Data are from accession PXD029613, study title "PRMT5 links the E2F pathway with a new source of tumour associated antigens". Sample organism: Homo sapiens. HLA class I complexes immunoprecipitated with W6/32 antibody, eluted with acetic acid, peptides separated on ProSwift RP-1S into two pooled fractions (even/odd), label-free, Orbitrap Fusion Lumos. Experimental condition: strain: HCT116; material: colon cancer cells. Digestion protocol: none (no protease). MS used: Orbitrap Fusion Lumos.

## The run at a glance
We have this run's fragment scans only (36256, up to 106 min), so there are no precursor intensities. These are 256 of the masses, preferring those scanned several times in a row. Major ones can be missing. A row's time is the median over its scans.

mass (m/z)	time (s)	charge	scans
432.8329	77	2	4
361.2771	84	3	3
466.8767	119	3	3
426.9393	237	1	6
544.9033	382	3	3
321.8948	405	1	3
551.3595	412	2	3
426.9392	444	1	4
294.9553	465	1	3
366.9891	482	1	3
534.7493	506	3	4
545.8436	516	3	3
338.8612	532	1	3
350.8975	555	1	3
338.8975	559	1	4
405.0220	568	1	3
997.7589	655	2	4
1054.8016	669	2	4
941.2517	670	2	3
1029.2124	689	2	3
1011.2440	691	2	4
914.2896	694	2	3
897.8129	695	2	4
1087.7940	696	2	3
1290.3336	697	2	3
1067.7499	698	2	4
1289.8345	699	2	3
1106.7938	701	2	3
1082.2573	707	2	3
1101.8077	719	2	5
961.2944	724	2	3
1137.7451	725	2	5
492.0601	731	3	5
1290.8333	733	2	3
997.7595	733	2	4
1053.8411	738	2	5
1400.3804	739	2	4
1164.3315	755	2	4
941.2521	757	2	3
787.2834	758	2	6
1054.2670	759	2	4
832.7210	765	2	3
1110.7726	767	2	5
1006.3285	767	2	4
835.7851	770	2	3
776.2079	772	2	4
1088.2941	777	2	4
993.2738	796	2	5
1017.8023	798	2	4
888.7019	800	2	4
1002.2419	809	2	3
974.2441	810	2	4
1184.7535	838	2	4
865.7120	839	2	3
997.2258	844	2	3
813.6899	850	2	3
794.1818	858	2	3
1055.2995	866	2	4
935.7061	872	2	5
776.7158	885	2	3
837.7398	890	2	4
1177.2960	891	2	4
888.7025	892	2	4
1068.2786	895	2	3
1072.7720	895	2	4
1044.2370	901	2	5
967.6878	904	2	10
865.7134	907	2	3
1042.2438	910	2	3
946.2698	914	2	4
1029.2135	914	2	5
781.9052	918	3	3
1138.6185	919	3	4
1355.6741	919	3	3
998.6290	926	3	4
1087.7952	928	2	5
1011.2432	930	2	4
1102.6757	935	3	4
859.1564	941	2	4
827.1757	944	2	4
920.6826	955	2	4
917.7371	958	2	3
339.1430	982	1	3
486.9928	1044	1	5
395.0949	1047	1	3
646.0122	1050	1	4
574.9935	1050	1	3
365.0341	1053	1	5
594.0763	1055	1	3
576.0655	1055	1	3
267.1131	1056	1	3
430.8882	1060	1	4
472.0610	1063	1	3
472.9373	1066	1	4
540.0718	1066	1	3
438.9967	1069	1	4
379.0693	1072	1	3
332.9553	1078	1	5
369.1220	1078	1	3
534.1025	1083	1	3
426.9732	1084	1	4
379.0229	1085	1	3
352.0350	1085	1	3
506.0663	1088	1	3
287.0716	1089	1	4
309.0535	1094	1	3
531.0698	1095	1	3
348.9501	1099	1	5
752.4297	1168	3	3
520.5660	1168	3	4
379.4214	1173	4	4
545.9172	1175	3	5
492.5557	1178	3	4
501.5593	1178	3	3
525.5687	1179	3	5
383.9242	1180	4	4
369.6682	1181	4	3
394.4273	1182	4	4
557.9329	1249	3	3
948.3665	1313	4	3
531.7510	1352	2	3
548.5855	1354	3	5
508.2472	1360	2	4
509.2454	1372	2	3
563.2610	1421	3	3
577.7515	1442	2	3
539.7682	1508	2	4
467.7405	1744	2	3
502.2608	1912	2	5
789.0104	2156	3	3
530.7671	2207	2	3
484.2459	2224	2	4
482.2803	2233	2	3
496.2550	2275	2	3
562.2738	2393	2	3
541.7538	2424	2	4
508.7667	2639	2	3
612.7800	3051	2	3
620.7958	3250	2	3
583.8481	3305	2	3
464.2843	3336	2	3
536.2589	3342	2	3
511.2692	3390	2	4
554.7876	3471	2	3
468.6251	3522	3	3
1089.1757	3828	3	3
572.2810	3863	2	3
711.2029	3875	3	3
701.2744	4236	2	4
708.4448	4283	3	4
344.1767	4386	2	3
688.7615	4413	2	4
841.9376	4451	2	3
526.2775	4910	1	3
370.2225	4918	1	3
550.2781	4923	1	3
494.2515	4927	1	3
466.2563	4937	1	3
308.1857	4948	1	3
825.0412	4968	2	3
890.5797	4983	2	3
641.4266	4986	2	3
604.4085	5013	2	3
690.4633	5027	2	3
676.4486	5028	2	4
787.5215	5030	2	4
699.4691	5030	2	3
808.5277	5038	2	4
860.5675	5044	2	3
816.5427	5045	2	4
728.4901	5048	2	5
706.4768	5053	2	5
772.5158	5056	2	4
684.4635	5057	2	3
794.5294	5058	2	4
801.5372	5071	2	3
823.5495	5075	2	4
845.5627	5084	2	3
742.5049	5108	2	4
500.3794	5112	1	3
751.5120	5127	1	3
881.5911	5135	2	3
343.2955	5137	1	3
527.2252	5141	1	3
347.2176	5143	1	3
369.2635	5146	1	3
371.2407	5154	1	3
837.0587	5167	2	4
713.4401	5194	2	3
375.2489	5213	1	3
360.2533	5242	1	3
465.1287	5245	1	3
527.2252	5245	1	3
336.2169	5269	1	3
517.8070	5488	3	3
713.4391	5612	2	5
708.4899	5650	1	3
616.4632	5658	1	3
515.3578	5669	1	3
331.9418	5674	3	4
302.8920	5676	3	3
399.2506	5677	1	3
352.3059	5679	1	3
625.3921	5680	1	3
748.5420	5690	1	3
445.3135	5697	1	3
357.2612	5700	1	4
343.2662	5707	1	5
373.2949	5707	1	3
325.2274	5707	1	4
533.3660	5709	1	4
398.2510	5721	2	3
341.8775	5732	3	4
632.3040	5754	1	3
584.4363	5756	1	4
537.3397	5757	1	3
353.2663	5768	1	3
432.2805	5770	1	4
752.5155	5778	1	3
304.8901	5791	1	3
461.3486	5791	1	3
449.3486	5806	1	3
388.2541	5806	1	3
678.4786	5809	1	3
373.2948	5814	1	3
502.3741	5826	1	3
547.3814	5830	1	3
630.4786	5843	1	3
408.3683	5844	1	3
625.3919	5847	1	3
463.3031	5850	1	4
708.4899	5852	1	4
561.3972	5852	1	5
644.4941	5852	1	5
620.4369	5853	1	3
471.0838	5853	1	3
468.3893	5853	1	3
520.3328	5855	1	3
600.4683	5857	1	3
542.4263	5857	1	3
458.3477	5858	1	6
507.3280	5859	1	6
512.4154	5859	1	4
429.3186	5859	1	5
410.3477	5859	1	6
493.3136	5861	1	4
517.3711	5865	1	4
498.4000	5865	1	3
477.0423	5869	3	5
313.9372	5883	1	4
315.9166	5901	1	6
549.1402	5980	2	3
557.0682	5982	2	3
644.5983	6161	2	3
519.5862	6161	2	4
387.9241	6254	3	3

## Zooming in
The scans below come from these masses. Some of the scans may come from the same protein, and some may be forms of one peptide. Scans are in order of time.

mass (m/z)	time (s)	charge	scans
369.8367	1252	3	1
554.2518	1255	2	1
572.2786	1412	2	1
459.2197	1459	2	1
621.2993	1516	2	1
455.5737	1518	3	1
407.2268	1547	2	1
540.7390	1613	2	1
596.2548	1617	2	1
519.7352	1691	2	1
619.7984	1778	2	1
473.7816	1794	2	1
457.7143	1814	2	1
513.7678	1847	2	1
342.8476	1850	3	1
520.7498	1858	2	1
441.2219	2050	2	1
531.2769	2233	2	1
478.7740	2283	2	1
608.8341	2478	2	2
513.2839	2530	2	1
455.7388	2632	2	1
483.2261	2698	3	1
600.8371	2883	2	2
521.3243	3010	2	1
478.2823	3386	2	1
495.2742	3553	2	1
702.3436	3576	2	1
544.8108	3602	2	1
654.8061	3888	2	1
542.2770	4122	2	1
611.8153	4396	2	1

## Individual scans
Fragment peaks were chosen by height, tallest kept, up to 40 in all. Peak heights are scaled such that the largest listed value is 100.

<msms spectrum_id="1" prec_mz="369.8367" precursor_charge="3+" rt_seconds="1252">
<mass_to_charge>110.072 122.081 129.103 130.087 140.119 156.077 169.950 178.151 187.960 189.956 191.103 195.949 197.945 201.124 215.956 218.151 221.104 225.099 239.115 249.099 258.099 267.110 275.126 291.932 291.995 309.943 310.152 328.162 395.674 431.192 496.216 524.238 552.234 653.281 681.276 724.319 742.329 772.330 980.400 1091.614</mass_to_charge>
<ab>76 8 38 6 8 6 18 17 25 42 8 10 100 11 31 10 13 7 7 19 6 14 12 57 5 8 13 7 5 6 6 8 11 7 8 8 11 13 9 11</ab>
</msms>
What each peak is: 110.072 immonium H | 191.103 y2 | 201.124 a2 | 310.152 y3-H2O | 328.162 y3 | 431.192 y7-H2O²⁺ | 552.234 internal HYNH | 724.319 y6-H2O | 742.329 y6
Putative IDs: {"VEHYNHHTA": "fairly confident"}
Source protein: Kelch-like protein 18 (KLHL18, O94889)

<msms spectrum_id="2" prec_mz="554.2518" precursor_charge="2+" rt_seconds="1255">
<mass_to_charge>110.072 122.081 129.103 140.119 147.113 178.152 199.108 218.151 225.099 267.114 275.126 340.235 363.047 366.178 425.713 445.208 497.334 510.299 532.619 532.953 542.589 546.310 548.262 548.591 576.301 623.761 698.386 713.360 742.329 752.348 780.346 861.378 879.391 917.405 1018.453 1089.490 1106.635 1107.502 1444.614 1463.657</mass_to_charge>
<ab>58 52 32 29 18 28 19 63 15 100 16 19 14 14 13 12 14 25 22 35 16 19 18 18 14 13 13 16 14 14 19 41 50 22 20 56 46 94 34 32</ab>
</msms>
What each peak is: 110.072 immonium H | 366.178 b3 | 742.329 y6 | 752.348 a6 | 780.346 b6 | 861.378 y7-H2O | 879.391 y7 | 917.405 b7 | 1018.453 b8 | 1107.502 prec
Putative IDs: {"VEHYNHHTA": "confident"}
Source protein: Kelch-like protein 18 (KLHL18, O94889)

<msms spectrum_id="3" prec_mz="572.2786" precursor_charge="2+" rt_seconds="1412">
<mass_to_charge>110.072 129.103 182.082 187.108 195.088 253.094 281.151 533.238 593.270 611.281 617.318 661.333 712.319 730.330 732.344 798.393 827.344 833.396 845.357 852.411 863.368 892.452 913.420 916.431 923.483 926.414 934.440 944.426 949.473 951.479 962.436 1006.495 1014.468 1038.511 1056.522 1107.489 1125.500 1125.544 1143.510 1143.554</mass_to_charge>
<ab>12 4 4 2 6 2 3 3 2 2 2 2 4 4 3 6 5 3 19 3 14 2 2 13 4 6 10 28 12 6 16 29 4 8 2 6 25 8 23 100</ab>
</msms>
What each peak is: 110.072 immonium H | 195.088 b2 | 852.411 b10 | 892.452 y10 | 923.483 a11 | 949.473 y11 | 951.479 b11 | 1006.495 y12 | 1038.511 b12 | 1143.554 prec
Putative IDs: {"HGGSGGRGVSVSS": "confident"}
Source protein: Keratin, type I cytoskeletal 19 (KRT19, P08727) (or a close relative)
Another precursor seems to contribute: ETDHKHDVY [z=2] - 182.082 y1 | 281.151 y2 | 533.238 y4 | 611.281 b5 | 661.333 y5 | 798.393 y6 | 863.368 b7 | 913.420 y7 | 962.436 b8 | 1014.468 y8

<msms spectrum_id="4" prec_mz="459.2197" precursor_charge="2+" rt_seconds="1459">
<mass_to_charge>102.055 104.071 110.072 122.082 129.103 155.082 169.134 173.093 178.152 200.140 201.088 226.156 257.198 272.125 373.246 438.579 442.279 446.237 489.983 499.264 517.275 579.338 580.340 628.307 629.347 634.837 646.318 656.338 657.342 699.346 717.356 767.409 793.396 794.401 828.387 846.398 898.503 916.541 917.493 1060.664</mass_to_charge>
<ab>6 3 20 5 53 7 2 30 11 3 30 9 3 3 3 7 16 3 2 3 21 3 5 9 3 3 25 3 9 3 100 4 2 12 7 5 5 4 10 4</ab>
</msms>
What each peak is: 102.055 immonium E | 173.093 a2 | 201.088 b2 | 272.125 b3 | 446.237 y4 | 499.264 y5-H2O | 517.275 y5 | 628.307 b6 | 646.318 y6 | 699.346 b7 | 717.356 y7 | 828.387 b8 | 846.398 y8
Putative IDs: {"AEAEARAEA": "confident"}
Source protein: Melanoma-associated antigen D1 (MAGED1, Q9Y5V3) (or a close relative)
Another precursor seems to contribute: REQIEHHPRVA [z=3] - 442.279 y4 | 579.338 y5 | 656.338 b5 | 793.396 b6

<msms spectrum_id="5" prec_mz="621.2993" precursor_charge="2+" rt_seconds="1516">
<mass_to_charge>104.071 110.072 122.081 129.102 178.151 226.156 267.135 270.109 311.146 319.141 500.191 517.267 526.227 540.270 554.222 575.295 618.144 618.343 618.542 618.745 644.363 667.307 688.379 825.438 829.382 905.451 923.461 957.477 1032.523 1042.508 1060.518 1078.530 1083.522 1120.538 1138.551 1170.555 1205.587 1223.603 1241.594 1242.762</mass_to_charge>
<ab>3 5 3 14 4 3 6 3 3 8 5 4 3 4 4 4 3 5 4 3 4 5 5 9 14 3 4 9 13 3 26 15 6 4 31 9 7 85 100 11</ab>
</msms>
What each peak is: 110.072 immonium H | 270.109 b3-H2O | 319.141 y2 | 526.227 a5 | 554.222 b5 | 575.295 y4 | 667.307 b6 | 688.379 y5 | 825.438 y6 | 905.451 b8-H2O | 923.461 b8 | 1032.523 a9 | 1042.508 b9-H2O | 1060.518 b9 | 1083.522 y8 | 1170.555 y9 | 1241.594 prec
Putative IDs: {"ASEEHLKQHY": "confident"}
Source protein: Nucleoside diphosphate kinase B (NME2, P22392) (or a close relative)

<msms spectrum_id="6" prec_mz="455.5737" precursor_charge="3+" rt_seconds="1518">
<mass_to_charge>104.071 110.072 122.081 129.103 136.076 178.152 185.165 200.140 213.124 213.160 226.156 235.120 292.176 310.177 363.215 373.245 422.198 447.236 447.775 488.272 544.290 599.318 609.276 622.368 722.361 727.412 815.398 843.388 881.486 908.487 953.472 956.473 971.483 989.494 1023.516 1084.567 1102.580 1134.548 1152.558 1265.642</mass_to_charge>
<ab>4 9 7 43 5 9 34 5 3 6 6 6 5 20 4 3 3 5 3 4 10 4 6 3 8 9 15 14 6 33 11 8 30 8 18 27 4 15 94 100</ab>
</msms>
What each peak is: 110.072 immonium H | 136.076 immonium Y | 185.165 a2 | 213.160 b2 | 235.120 internal HP | 310.177 y2 | 363.215 internal PHK | 447.236 y3 | 544.290 y4 | 908.487 y7 | 1023.516 y8 | 1134.548 y9-H2O | 1152.558 y9 | 1265.642 y10
Putative IDs: {"VIEDARHPHKY": "confident"}
Source protein: rRNA 2'-O-methyltransferase fibrillarin (FBL, P22087)

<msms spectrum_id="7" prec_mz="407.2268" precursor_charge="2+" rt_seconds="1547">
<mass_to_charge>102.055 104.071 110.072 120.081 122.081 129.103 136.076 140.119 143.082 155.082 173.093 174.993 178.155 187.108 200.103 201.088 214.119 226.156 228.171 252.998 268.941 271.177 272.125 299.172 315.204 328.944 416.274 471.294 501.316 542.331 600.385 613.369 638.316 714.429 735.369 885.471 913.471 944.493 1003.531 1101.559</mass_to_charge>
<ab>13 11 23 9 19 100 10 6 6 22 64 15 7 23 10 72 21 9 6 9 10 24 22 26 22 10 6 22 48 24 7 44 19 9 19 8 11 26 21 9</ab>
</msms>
What each peak is: 102.055 immonium E | 173.093 a2 | 187.108 y2 | 200.103 internal AAG | 201.088 b2 | 272.125 b3 | 299.172 internal AAGV | 315.204 y3 | 471.294 y5 | 542.331 y6 | 613.369 y7
Putative IDs: {"AEAAGVKPA": "confident"}
Source protein: Ankyrin repeat and SAM domain-containing protein 1A (ANKS1A, Q92625)

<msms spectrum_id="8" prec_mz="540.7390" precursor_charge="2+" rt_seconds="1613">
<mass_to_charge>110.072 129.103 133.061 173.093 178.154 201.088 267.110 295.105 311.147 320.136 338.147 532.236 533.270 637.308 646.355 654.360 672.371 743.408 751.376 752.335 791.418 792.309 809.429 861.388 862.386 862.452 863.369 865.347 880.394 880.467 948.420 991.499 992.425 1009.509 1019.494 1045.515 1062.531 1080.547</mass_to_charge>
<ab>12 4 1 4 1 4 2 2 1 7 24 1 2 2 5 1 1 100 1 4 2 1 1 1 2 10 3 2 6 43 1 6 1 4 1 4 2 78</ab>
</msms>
What each peak is: 133.061 y1 | 173.093 a2 | 201.088 b2 | 637.308 y5 | 752.335 y6 | 861.388 b7 | 862.386 y7-H2O | 863.369 y7-NH3 | 880.394 y7 | 948.420 b8
Putative IDs: {"AEQDNRFSN": "fairly confident"}
Source protein: Serine/arginine repetitive matrix protein 1 (SRRM1, Q8IYB3)
Another precursor seems to contribute: AEHPLSRAEA [z=2] - 338.147 b3 | 533.270 y5 | 646.355 y6 | 743.408 y7 | 791.418 b7 | 862.452 b8 | 880.467 y8 | 991.499 b9 | 1009.509 y9

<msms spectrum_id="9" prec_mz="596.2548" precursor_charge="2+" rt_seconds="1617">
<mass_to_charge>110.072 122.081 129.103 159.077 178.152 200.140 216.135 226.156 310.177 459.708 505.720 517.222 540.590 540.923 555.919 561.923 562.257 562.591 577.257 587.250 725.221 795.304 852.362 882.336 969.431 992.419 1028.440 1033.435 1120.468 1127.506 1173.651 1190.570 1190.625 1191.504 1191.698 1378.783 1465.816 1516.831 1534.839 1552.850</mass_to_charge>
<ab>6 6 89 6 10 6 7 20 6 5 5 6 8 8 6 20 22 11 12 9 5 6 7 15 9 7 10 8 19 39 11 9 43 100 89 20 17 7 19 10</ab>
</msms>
What each peak is: 159.077 b2 | 310.177 y2 | 459.708 y7²⁺ | 505.720 b9²⁺ | 517.222 y8²⁺ | 587.250 prec-H2O²⁺ | 795.304 b7 | 882.336 b8 | 969.431 y8-CH4SO | 992.419 b9-H2O | 1033.435 y8 | 1120.468 y9 | 1191.504 prec
Putative IDs: {"ASDM(+15.99)KDMSKY": "leaning", "ASDMKDM(+15.99)SKY": "doubtful"}
Source protein: Suppressor of IKBKE 1 (SIKE1, Q9BRV8)

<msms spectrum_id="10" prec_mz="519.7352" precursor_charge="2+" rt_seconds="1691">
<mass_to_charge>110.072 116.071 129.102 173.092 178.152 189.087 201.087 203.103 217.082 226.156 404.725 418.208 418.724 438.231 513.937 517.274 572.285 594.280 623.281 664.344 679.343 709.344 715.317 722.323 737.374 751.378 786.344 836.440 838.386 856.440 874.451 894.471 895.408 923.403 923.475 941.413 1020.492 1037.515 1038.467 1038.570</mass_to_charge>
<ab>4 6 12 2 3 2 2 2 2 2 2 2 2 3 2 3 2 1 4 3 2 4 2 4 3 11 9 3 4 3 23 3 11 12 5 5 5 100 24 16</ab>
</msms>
What each peak is: 110.072 immonium H | 116.071 y1 | 173.092 a2 | 201.087 b2 | 572.285 y5 | 623.281 b6 | 709.344 y6 | 786.344 b7 | 838.386 y7 | 895.408 a8 | 923.403 b8 | 1038.467 prec
Putative IDs: {"AEEHGVYHP": "confident"}
Source protein: Cap-specific mRNA (nucleoside-2'-O-)-methyltransferase 2 (CMTR2, Q8IYT2)

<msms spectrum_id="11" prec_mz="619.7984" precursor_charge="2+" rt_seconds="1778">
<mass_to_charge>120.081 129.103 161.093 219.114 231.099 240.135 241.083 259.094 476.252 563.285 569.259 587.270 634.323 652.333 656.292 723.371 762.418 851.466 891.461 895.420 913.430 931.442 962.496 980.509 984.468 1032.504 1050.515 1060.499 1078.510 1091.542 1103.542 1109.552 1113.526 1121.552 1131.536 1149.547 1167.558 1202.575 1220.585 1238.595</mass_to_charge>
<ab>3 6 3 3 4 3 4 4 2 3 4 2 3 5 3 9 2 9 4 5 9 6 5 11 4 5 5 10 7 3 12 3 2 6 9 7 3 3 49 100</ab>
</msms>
What each peak is: 120.081 immonium F | 161.093 y2 | 231.099 a2 | 241.083 b2-H2O | 259.094 b2 | 476.252 internal KEFA | 569.259 b5-H2O | 587.270 b5 | 634.323 y6-H2O | 652.333 y6 | 656.292 b6-H2O | 723.371 y7 | 851.466 y8 | 913.430 b8-H2O | 931.442 b8 | 962.496 y9-H2O | 980.509 y9 | 1050.515 a9 | 1060.499 b9-H2O | 1078.510 b9 | 1091.542 y10-H2O | 1109.552 y10 | 1121.552 a10 | 1131.536 b10-H2O | 1149.547 b10 | 1238.595 prec
Putative IDs: {"EEEKASKEFAA": "confident"}
Source protein: WW domain-binding protein 4 (WBP4, O75554)

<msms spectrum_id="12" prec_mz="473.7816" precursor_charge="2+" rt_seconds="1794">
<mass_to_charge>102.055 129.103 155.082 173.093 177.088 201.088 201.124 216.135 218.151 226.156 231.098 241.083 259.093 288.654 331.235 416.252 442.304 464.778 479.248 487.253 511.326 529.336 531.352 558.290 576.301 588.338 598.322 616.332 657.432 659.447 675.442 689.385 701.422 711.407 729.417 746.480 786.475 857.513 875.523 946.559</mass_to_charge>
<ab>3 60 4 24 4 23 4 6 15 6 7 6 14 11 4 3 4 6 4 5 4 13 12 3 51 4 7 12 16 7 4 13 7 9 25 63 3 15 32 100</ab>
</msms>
What each peak is: 102.055 immonium E | 173.093 a2 | 201.088 b2 | 201.124 y2-NH3 | 216.135 internal SK | 218.151 y2 | 331.235 y3 | 416.252 internal SKSL | 442.304 internal KSLL | 464.778 prec-H2O²⁺ | 531.352 y5 | 588.338 a6 | 598.322 b6-H2O | 616.332 b6 | 659.447 y6 | 701.422 a7 | 711.407 b7-H2O | 729.417 b7 | 746.480 y7 | 857.513 b8 | 875.523 y8 | 946.559 prec
Putative IDs: {"AESKSLLKA": "confident"}
Source protein: C2 calcium-dependent domain-containing protein 4C (C2CD4C, Q8TF44)

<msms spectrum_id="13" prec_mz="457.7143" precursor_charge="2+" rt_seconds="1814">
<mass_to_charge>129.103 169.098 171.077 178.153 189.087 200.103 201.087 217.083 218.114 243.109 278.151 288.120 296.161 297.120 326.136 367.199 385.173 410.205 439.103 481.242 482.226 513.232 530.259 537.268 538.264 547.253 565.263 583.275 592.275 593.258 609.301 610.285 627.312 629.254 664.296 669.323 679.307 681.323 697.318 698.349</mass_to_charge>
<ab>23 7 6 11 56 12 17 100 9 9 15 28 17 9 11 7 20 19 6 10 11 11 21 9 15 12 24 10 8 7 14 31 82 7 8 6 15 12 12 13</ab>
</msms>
What each peak is: 169.098 internal AP | 189.087 a2 | 200.103 y2-H2O | 201.087 y2-NH3 | 217.083 b2 | 218.114 y2 | 243.109 internal NQ | 278.151 internal PPT-H2O | 288.120 b3 | 296.161 internal PPT | 367.199 internal APPT | 385.173 b4 | 410.205 internal PPTN | 482.226 b5 | 513.232 y5-NH3 | 530.259 y5 | 538.264 internal PPTNQ | 565.263 b6-H2O | 583.275 b6 | 609.301 y6-H2O | 610.285 y6-NH3 | 627.312 y6 | 669.323 a7 | 679.307 b7-H2O | 681.323 y7-NH3 | 697.318 b7 | 698.349 y7
Putative IDs: {"SEAPPTNQA": "confident"}
Source protein: Melanoma-associated antigen D1 (MAGED1, Q9Y5V3)

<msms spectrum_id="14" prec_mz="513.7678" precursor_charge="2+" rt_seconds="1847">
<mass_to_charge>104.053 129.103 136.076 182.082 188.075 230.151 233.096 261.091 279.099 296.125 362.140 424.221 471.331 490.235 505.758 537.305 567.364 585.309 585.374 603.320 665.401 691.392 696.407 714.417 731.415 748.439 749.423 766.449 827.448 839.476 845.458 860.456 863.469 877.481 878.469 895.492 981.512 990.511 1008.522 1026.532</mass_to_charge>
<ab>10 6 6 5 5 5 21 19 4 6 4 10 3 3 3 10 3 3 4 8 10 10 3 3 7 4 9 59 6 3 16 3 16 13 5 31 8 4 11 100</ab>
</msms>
What each peak is: 104.053 immonium M | 136.076 immonium Y | 182.082 y1 | 230.151 internal TK | 233.096 a2 | 261.091 b2 | 279.099 y2-NH3 | 296.125 y2 | 362.140 b3 | 424.221 y3 | 471.331 internal TKIK | 490.235 b4 | 537.305 y4 | 585.309 b5-H2O | 603.320 b5 | 665.401 y5 | 731.415 b6 | 748.439 y6-H2O | 749.423 y6-NH3 | 766.449 y6 | 827.448 b7-H2O | 845.458 b7 | 877.481 y7-H2O | 878.469 y7-NH3 | 895.492 y7 | 1026.532 prec
Putative IDs: {"METKIKNY": "confident"}
Source protein: Cytochrome c oxidase subunit 6B1 (COX6B1, P14854)

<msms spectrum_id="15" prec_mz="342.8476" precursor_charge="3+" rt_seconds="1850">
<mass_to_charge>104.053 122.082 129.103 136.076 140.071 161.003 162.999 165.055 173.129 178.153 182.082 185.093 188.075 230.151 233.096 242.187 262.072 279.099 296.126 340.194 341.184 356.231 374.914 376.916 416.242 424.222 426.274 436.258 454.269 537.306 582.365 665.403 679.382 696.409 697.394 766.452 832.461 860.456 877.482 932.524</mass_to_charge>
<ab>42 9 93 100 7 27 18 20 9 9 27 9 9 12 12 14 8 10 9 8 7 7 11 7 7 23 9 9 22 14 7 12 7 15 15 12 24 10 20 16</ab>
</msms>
Same neutral mass as scan 14, at another charge and at about the same time. Shared peaks include that scan's y1, y2, y3, y4, y5 and y6.
What each peak is: 104.053 immonium M | 136.076 immonium Y | 182.082 y1 | 233.096 a2 | 279.099 y2-NH3 | 296.126 y2 | 356.231 internal IKN | 424.222 y3 | 537.306 y4 | 665.403 y5 | 766.452 y6 | 877.482 y7-H2O
Putative IDs: {"METKIKNY": "confident"}
Source protein: Cytochrome c oxidase subunit 6B1 (COX6B1, P14854)

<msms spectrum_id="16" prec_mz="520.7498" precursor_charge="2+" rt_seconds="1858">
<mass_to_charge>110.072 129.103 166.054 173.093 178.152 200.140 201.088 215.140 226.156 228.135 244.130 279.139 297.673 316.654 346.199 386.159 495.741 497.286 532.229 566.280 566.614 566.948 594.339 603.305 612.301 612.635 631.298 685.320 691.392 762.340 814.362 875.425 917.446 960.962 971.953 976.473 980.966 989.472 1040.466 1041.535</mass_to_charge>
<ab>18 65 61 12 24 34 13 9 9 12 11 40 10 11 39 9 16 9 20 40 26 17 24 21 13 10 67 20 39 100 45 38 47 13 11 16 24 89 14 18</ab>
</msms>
What each peak is: none
Putative IDs: no peptide assigned

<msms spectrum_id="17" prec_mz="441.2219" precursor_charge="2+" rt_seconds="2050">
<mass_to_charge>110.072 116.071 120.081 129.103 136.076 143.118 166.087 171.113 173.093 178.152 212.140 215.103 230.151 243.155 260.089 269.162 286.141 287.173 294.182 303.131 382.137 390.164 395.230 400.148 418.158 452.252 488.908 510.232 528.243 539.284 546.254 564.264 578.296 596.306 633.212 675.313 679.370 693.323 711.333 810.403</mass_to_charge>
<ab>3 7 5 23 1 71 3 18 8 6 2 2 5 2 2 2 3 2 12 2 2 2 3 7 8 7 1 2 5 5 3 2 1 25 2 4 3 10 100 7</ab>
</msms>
What each peak is: 120.081 immonium F | 143.118 a2 | 166.087 y1 | 171.113 b2 | 212.140 internal TK-H2O | 215.103 internal VD | 230.151 internal TK | 260.089 internal DGS | 269.162 internal GTK-H2O | 286.141 b3 | 287.173 internal GTK | 294.182 y2 | 303.131 internal GSGT | 395.230 y3 | 452.252 y4 | 539.284 y5 | 578.296 y6-H2O | 596.306 y6 | 693.323 y7-H2O | 711.333 y7 | 810.403 y8
Putative IDs: {"AVDGSGTKF": "confident"}
Source protein: Ribosome biogenesis protein WDR12 (WDR12, Q9GZL7)

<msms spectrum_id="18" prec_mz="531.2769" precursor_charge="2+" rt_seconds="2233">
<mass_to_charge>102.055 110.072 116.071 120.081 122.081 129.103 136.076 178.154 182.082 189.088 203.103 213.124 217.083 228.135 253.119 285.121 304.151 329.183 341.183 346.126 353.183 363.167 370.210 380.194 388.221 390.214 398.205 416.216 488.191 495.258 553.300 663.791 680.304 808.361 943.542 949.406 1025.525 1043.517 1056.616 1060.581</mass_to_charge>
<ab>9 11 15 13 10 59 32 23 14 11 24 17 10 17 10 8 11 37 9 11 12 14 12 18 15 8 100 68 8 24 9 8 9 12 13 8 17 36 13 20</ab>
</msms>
What each peak is: none
Putative IDs: no peptide assigned

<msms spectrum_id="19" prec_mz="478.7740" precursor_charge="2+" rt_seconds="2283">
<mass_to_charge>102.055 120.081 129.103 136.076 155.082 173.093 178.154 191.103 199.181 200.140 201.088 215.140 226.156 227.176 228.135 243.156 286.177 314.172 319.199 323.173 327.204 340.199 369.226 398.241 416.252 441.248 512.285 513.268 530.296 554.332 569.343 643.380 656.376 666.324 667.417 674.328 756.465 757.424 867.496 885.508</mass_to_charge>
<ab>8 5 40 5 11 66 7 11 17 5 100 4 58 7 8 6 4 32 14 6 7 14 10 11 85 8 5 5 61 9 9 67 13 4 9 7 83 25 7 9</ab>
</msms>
What each peak is: 102.055 immonium E | 173.093 a2 | 191.103 y2 | 199.181 internal II-CO | 200.140 internal IN-CO | 201.088 b2 | 226.156 internal PK | 227.176 internal II | 228.135 internal IN | 286.177 a3 | 314.172 b3 | 319.199 y3 | 327.204 internal PKT | 340.199 internal NPK | 398.241 y4-H2O | 416.252 y4 | 441.248 internal NPKT | 512.285 y5-H2O | 513.268 y5-NH3 | 530.296 y5 | 643.380 y6 | 756.465 y7 | 867.496 b8 | 885.508 y8
Putative IDs: {"AEIINPKTA": "confident"}
Source protein: Zinc finger protein 638 (ZNF638, Q14966)

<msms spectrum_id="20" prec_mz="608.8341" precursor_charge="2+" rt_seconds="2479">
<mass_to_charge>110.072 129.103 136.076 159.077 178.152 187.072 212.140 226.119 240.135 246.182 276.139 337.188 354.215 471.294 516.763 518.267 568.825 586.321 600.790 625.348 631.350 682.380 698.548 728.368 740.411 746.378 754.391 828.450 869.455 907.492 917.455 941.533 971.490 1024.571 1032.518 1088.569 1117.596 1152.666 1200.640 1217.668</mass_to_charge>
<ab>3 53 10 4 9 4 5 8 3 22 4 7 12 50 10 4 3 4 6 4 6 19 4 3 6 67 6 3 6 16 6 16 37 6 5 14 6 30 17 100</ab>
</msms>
What each peak is: 212.140 b2-CH4SO | 226.119 internal PQ | 246.182 y2 | 276.139 b2 | 354.215 internal PQK | 471.294 y4 | 518.267 b4 | 586.321 y5 | 631.350 b5 | 682.380 y6-NH3 | 728.368 b6-H2O | 746.378 b6 | 828.450 y7 | 907.492 b8-CH4SO | 941.533 y8 | 971.490 b8 | 1024.571 y9-CH4SO | 1088.569 y9
Putative IDs: {"KM(+15.99)LEIDPQKV": "confident"}
Source protein: Acetyl-CoA acetyltransferase, mitochondrial (ACAT1, P24752)

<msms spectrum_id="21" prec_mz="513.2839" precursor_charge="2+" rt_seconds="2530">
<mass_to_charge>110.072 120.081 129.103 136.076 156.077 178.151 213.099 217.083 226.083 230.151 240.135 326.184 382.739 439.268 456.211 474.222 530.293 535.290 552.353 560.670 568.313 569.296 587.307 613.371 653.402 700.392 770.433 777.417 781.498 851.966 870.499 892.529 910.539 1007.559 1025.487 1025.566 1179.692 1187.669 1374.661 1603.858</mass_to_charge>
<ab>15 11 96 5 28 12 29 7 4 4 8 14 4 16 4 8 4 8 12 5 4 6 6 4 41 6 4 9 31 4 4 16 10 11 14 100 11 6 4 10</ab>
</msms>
What each peak is: 110.072 immonium H | 156.077 y1 | 213.099 y2 | 217.083 a2 | 230.151 internal KT | 326.184 y3 | 382.739 y7-NH3²⁺ | 439.268 y4 | 456.211 b4-H2O | 474.222 b4 | 552.353 y5 | 569.296 b5-H2O | 587.307 b5 | 653.402 y6 | 700.392 b6 | 781.498 y7 | 870.499 b8 | 892.529 y8-H2O | 910.539 y8 | 1025.566 prec
Putative IDs: {"DEKTIIIGH": "confident"}
Source protein: Serine hydrolase RBBP9 (RBBP9, O75884)

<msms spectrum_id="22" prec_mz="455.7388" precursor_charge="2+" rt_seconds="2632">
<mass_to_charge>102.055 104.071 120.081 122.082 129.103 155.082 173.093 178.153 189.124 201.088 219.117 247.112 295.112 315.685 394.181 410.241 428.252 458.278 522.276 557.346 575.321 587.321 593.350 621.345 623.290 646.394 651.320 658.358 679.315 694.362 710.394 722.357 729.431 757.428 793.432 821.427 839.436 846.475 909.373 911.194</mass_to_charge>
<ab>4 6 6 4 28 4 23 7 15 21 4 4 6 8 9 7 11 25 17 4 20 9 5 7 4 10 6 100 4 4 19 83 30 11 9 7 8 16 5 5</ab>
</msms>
What each peak is: 102.055 immonium E | 120.081 immonium F | 173.093 a2 | 189.124 y2 | 201.088 b2 | 394.181 internal VFM(+15.99) | 410.241 b4-H2O | 428.252 b4 | 522.276 internal KVFM(+15.99) | 575.321 b5 | 646.394 y6-CH4SO | 658.358 b6-CH4SO | 694.362 a6 | 710.394 y6 | 722.357 b6 | 757.428 b7-CH4SO | 793.432 a7 | 821.427 b7 | 839.436 y7
Putative IDs: {"AEKVFM(+15.99)VA": "confident"}
Source protein: Mitochondrial potassium channel (CCDC51, Q96ER9)

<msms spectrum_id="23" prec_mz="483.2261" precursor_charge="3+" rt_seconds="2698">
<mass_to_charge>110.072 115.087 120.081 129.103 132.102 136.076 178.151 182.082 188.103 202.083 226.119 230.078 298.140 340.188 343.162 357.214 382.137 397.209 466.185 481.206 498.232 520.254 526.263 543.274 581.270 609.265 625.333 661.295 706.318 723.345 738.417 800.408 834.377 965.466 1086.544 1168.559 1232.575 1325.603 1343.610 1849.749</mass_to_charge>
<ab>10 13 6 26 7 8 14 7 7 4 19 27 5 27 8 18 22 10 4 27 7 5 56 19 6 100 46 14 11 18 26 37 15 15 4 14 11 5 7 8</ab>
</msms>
What each peak is: 110.072 immonium H | 136.076 immonium Y | 182.082 y1 | 188.103 a2 | 543.274 y9²⁺ | 800.408 y6 | 1232.575 y10
Putative IDs: {"NTM(+15.99)DAVPRIDHY": "fairly confident"}
Source protein: Solute carrier family 12 member 2 (SLC12A2, P55011)

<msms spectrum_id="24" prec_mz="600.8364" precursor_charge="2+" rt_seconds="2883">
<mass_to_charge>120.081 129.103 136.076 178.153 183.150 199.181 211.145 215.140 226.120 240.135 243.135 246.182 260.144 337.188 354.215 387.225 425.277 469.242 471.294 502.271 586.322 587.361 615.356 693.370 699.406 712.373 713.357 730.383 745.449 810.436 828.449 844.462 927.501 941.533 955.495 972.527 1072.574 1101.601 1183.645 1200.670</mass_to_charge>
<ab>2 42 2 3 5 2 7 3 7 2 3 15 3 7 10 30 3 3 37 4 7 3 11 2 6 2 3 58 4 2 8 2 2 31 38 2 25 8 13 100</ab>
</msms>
Against scan 20, the neutral mass is about 16.00 Da lighter. Recurring here: that scan's y2, y4, y5, y7 and y8. Moved by the same mass: scan 20's b2 to 260.144, b4 to 502.271, b5 to 615.356, b6 to 730.383, b8 to 955.495.
What each peak is: 215.140 internal LE-CO | 226.120 internal PQ | 243.135 internal LE | 246.182 y2 | 260.144 b2 | 354.215 internal PQK | 469.242 b8-H2O²⁺ | 471.294 y4 | 502.271 b4 | 586.322 y5 | 587.361 a5 | 615.356 b5 | 699.406 y6 | 712.373 b6-H2O | 713.357 b6-NH3 | 730.383 b6 | 810.436 y7-H2O | 828.449 y7 | 927.501 a8 | 941.533 y8 | 955.495 b8 | 1072.574 y9 | 1200.670 prec
Putative IDs: {"KMLEIDPQKV": "confident"}
Source protein: Acetyl-CoA acetyltransferase, mitochondrial (ACAT1, P24752)

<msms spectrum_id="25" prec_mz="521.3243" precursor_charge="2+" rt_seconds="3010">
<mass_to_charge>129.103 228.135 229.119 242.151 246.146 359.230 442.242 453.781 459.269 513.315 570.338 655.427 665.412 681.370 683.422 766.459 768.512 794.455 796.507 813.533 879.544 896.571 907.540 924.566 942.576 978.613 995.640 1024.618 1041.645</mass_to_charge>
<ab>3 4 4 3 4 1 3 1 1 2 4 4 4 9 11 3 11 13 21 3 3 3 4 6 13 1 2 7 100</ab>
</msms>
What each peak is: 228.135 y2-H2O | 229.119 b2 | 246.146 y2 | 359.230 y3 | 442.242 b4 | 453.781 b8-H2O²⁺ | 570.338 b5 | 655.427 a6 | 665.412 b6-H2O | 683.422 b6 | 768.512 a7 | 796.507 b7 | 813.533 y7 | 896.571 a8 | 907.540 b8-NH3 | 924.566 b8 | 1041.645 prec
Putative IDs: {"DIRGKLLQV": "leaning", "RLGDKILQV": "doubtful"}
Source protein: Echinoderm microtubule-associated protein-like 5 (EML5, Q05BV3), if the peptide is right

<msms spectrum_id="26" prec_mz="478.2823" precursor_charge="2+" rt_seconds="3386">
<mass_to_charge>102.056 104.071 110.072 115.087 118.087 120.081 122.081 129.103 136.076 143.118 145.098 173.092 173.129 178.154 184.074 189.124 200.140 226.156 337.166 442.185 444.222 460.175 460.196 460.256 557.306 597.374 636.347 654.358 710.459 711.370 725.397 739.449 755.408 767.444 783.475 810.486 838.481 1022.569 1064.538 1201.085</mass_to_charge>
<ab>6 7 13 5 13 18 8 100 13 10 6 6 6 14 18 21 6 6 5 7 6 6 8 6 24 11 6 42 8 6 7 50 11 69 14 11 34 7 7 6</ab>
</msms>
What each peak is: 118.087 y1 | 145.098 a2 | 173.092 b2 | 189.124 y2 | 444.222 b4 | 557.306 b5 | 636.347 b6-H2O | 654.358 b6 | 739.449 a7 | 767.444 b7 | 783.475 y7 | 810.486 a8 | 838.481 b8
Putative IDs: {"TADRIPIAV": "confident"}
Source protein: Stalled ribosome sensor GCN1 (GCN1, Q92616)

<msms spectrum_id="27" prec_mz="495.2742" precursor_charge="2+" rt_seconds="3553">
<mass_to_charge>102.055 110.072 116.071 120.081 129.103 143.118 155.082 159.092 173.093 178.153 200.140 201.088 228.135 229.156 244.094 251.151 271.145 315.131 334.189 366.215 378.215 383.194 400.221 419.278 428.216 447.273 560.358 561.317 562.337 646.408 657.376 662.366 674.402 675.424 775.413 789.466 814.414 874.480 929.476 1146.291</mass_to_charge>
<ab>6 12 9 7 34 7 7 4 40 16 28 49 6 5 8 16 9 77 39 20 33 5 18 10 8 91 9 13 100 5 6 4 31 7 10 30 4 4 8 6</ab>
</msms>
What each peak is: 102.055 immonium E | 110.072 immonium H | 116.071 y1 | 173.093 a2 | 200.140 internal NI-CO | 201.088 b2 | 228.135 internal NI | 229.156 y2 | 244.094 internal EN | 251.151 internal HL | 315.131 b3 | 334.189 internal PVH | 366.215 y3 | 400.221 a4 | 428.216 b4 | 447.273 y4-H2O | 562.337 y5 | 675.424 y6 | 789.466 y7 | 874.480 b8
Putative IDs: {"AENIPVHLP": "confident"}
Source protein: Lysine-specific demethylase 5C (KDM5C, P41229)

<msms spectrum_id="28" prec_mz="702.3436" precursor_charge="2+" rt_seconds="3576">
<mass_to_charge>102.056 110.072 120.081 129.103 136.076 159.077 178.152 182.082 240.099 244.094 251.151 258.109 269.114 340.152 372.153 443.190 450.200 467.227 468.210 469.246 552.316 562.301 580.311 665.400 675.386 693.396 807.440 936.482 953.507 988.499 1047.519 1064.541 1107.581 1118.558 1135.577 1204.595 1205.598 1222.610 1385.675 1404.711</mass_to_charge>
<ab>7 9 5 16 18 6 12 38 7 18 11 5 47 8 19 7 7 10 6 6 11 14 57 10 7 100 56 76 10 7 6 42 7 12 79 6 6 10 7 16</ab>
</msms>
What each peak is: 102.056 immonium E | 110.072 immonium H | 136.076 immonium Y | 159.077 internal AS | 182.082 y1 | 240.099 internal EQ-H2O | 244.094 internal NE | 251.151 b2 | 258.109 internal EQ | 269.114 y2 | 340.152 y3 | 372.153 internal NEQ | 443.190 internal NEQA | 450.200 y4-H2O | 467.227 b4 | 468.210 y4 | 552.316 a5 | 562.301 b5-H2O | 580.311 b5 | 665.400 a6 | 675.386 b6-H2O | 693.396 b6 | 807.440 b7 | 936.482 b8 | 1047.519 b9-NH3 | 1064.541 b9 | 1107.581 a10 | 1118.558 b10-NH3 | 1135.577 b10 | 1204.595 b11-H2O | 1205.598 b11-H2O+i | 1222.610 b11
Putative IDs: {"HLDTLINEQASY": "confident"}
Source protein: Conserved oligomeric Golgi complex subunit 6 (COG6, Q9Y2V7)

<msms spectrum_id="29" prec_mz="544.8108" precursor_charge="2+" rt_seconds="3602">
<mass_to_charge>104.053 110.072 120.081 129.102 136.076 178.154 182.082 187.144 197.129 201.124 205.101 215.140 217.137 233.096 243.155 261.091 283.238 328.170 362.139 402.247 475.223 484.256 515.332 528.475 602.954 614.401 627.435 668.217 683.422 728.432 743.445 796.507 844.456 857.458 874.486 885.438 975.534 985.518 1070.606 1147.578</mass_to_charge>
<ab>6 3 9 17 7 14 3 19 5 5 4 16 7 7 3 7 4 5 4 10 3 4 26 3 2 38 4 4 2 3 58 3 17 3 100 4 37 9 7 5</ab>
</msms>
What each peak is: 104.053 immonium M | 187.144 a2 | 197.129 b2-H2O | 205.101 internal TM-CO | 215.140 b2 | 233.096 internal TM | 261.091 internal ME | 328.170 b3-H2O | 362.139 internal TME | 402.247 y3 | 475.223 b4 | 515.332 y4 | 614.401 y5 | 743.445 y6 | 857.458 y7-NH3 | 874.486 y7 | 975.534 y8
Putative IDs: {"LTMEVIRQV": "confident"}
Source protein: NF-kappa-B inhibitor alpha (NFKBIA, P25963)

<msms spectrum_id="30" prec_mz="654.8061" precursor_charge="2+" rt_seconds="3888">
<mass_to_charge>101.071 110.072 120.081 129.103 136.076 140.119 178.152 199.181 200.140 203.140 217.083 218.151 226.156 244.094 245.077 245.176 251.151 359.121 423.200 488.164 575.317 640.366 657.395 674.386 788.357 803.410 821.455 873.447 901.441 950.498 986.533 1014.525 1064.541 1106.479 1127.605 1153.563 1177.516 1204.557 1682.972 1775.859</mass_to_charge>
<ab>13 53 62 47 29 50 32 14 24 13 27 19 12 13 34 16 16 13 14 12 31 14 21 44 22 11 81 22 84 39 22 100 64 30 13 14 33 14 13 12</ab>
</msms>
What each peak is: 120.081 immonium F | 203.140 y2 | 217.083 a2 | 244.094 internal EN | 245.077 b2 | 359.121 b3 | 488.164 b4 | 575.317 y5 | 674.386 y6 | 821.455 y7 | 950.498 y8 | 1064.541 y9 | 1106.479 b9 | 1177.516 b10
Putative IDs: {"DENEFVRDTAL": "confident"}
Source protein: Stalled ribosome sensor GCN1 (GCN1, Q92616)

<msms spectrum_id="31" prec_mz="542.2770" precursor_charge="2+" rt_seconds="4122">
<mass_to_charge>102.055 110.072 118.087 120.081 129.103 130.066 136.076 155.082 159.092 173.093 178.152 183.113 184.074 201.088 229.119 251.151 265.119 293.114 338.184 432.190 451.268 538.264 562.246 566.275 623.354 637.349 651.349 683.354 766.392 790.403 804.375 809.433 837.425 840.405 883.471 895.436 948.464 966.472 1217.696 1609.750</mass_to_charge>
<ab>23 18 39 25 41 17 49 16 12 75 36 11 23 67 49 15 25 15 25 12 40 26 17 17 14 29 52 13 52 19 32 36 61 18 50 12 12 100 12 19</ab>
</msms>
What each peak is: 102.055 immonium E | 110.072 immonium H | 118.087 y1 | 159.092 immonium W | 173.093 a2 | 201.088 b2 | 229.119 y2-H2O | 251.151 internal IH | 338.184 internal SIH | 451.268 internal SIHL | 538.264 b5 | 566.275 internal HLWE | 623.354 a6 | 651.349 b6 | 683.354 y5 | 809.433 a7 | 837.425 b7 | 883.471 y7 | 948.464 b8-H2O | 966.472 b8
Putative IDs: {"AESIHLWEV": "confident"}
Source protein: WD repeat-containing protein 18 (WDR18, Q9BV38)

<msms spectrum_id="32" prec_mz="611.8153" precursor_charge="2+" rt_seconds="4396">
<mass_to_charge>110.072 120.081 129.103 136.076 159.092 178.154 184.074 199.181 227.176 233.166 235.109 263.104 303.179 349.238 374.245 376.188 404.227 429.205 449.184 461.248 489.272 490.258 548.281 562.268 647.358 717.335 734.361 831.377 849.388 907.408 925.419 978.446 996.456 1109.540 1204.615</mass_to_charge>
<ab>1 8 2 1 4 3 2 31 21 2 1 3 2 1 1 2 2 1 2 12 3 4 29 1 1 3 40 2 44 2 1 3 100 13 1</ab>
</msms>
What each peak is: 120.081 immonium F | 159.092 immonium W | 199.181 a2 | 227.176 b2 | 235.109 internal FD-CO | 263.104 internal FD | 303.179 y3 | 374.245 b3 | 376.188 internal LFD | 404.227 y4 | 449.184 internal FDW | 461.248 y5 | 489.272 b4 | 548.281 y6 | 562.268 internal LFDW | 717.335 y7-NH3 | 734.361 y7 | 831.377 y8-H2O | 849.388 y8 | 978.446 y9-H2O | 996.456 y9 | 1109.540 y10
Putative IDs: {"LLFDWSGTGRA": "confident"}
Source protein: UL16-binding protein 3 (ULBP3, Q9BZM4)

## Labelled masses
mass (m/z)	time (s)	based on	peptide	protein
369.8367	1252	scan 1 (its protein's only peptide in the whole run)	VEHYNHHTA	KLHL18 (rests on one peptide)
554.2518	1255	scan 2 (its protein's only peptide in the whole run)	VEHYNHHTA	KLHL18 (rests on one peptide)
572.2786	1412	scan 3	HGGSGGRGVSVSS	KRT19 (or a close relative)
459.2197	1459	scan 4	AEAEARAEA	MAGED1 (or a close relative)
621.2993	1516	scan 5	ASEEHLKQHY	NME2 (or a close relative)
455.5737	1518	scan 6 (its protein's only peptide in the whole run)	VIEDARHPHKY	FBL (rests on one peptide)
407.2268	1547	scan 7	AEAAGVKPA	ANKS1A
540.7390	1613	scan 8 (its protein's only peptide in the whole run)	AEQDNRFSN	SRRM1 (rests on one peptide)
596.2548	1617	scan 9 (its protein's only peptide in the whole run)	ASDM(+15.99)KDMSKY (site uncertain)	SIKE1 (rests on one peptide)
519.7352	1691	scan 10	AEEHGVYHP	CMTR2
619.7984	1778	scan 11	EEEKASKEFAA	WBP4
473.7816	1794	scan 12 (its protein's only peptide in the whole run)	AESKSLLKA	C2CD4C (rests on one peptide)
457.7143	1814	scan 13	SEAPPTNQA	MAGED1
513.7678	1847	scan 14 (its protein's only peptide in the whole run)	METKIKNY	COX6B1 (rests on one peptide)
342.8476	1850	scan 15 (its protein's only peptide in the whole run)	METKIKNY	COX6B1 (rests on one peptide)
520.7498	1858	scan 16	no label	-
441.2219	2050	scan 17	AVDGSGTKF	WDR12
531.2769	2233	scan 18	no label	-
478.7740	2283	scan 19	AEIINPKTA	ZNF638
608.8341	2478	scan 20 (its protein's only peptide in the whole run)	KM(+15.99)LEIDPQKV	ACAT1 (rests on one peptide)
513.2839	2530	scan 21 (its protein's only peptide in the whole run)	DEKTIIIGH	RBBP9 (rests on one peptide)
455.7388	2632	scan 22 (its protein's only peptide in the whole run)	AEKVFM(+15.99)VA	CCDC51 (rests on one peptide)
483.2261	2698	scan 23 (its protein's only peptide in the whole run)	NTM(+15.99)DAVPRIDHY	SLC12A2 (rests on one peptide)
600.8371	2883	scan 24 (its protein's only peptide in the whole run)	KMLEIDPQKV	ACAT1 (rests on one peptide)
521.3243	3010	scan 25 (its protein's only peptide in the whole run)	DIRGKLLQV (uncertain)	EML5, if the peptide is right (rests on one peptide)
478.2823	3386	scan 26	TADRIPIAV	GCN1
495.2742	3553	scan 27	AENIPVHLP	KDM5C
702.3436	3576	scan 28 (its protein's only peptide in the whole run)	HLDTLINEQASY	COG6 (rests on one peptide)
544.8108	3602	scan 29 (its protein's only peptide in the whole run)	LTMEVIRQV	NFKBIA (rests on one peptide)
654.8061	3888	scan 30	DENEFVRDTAL	GCN1
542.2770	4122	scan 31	AESIHLWEV	WDR18
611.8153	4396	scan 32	LLFDWSGTGRA	ULBP3

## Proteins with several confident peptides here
- Scans 4 and 13: 2 peptides of Melanoma-associated antigen D1 (MAGED1, Q9Y5V3). These scans cover residues 37-45 and 682-690 of its 778 residues. 1 of the peptides could also come from a close relative.
- Scans 26 and 30: 2 peptides of Stalled ribosome sensor GCN1 (GCN1, Q92616). These scans cover residues 1788-1798 and 2518-2526 of its 2671 residues.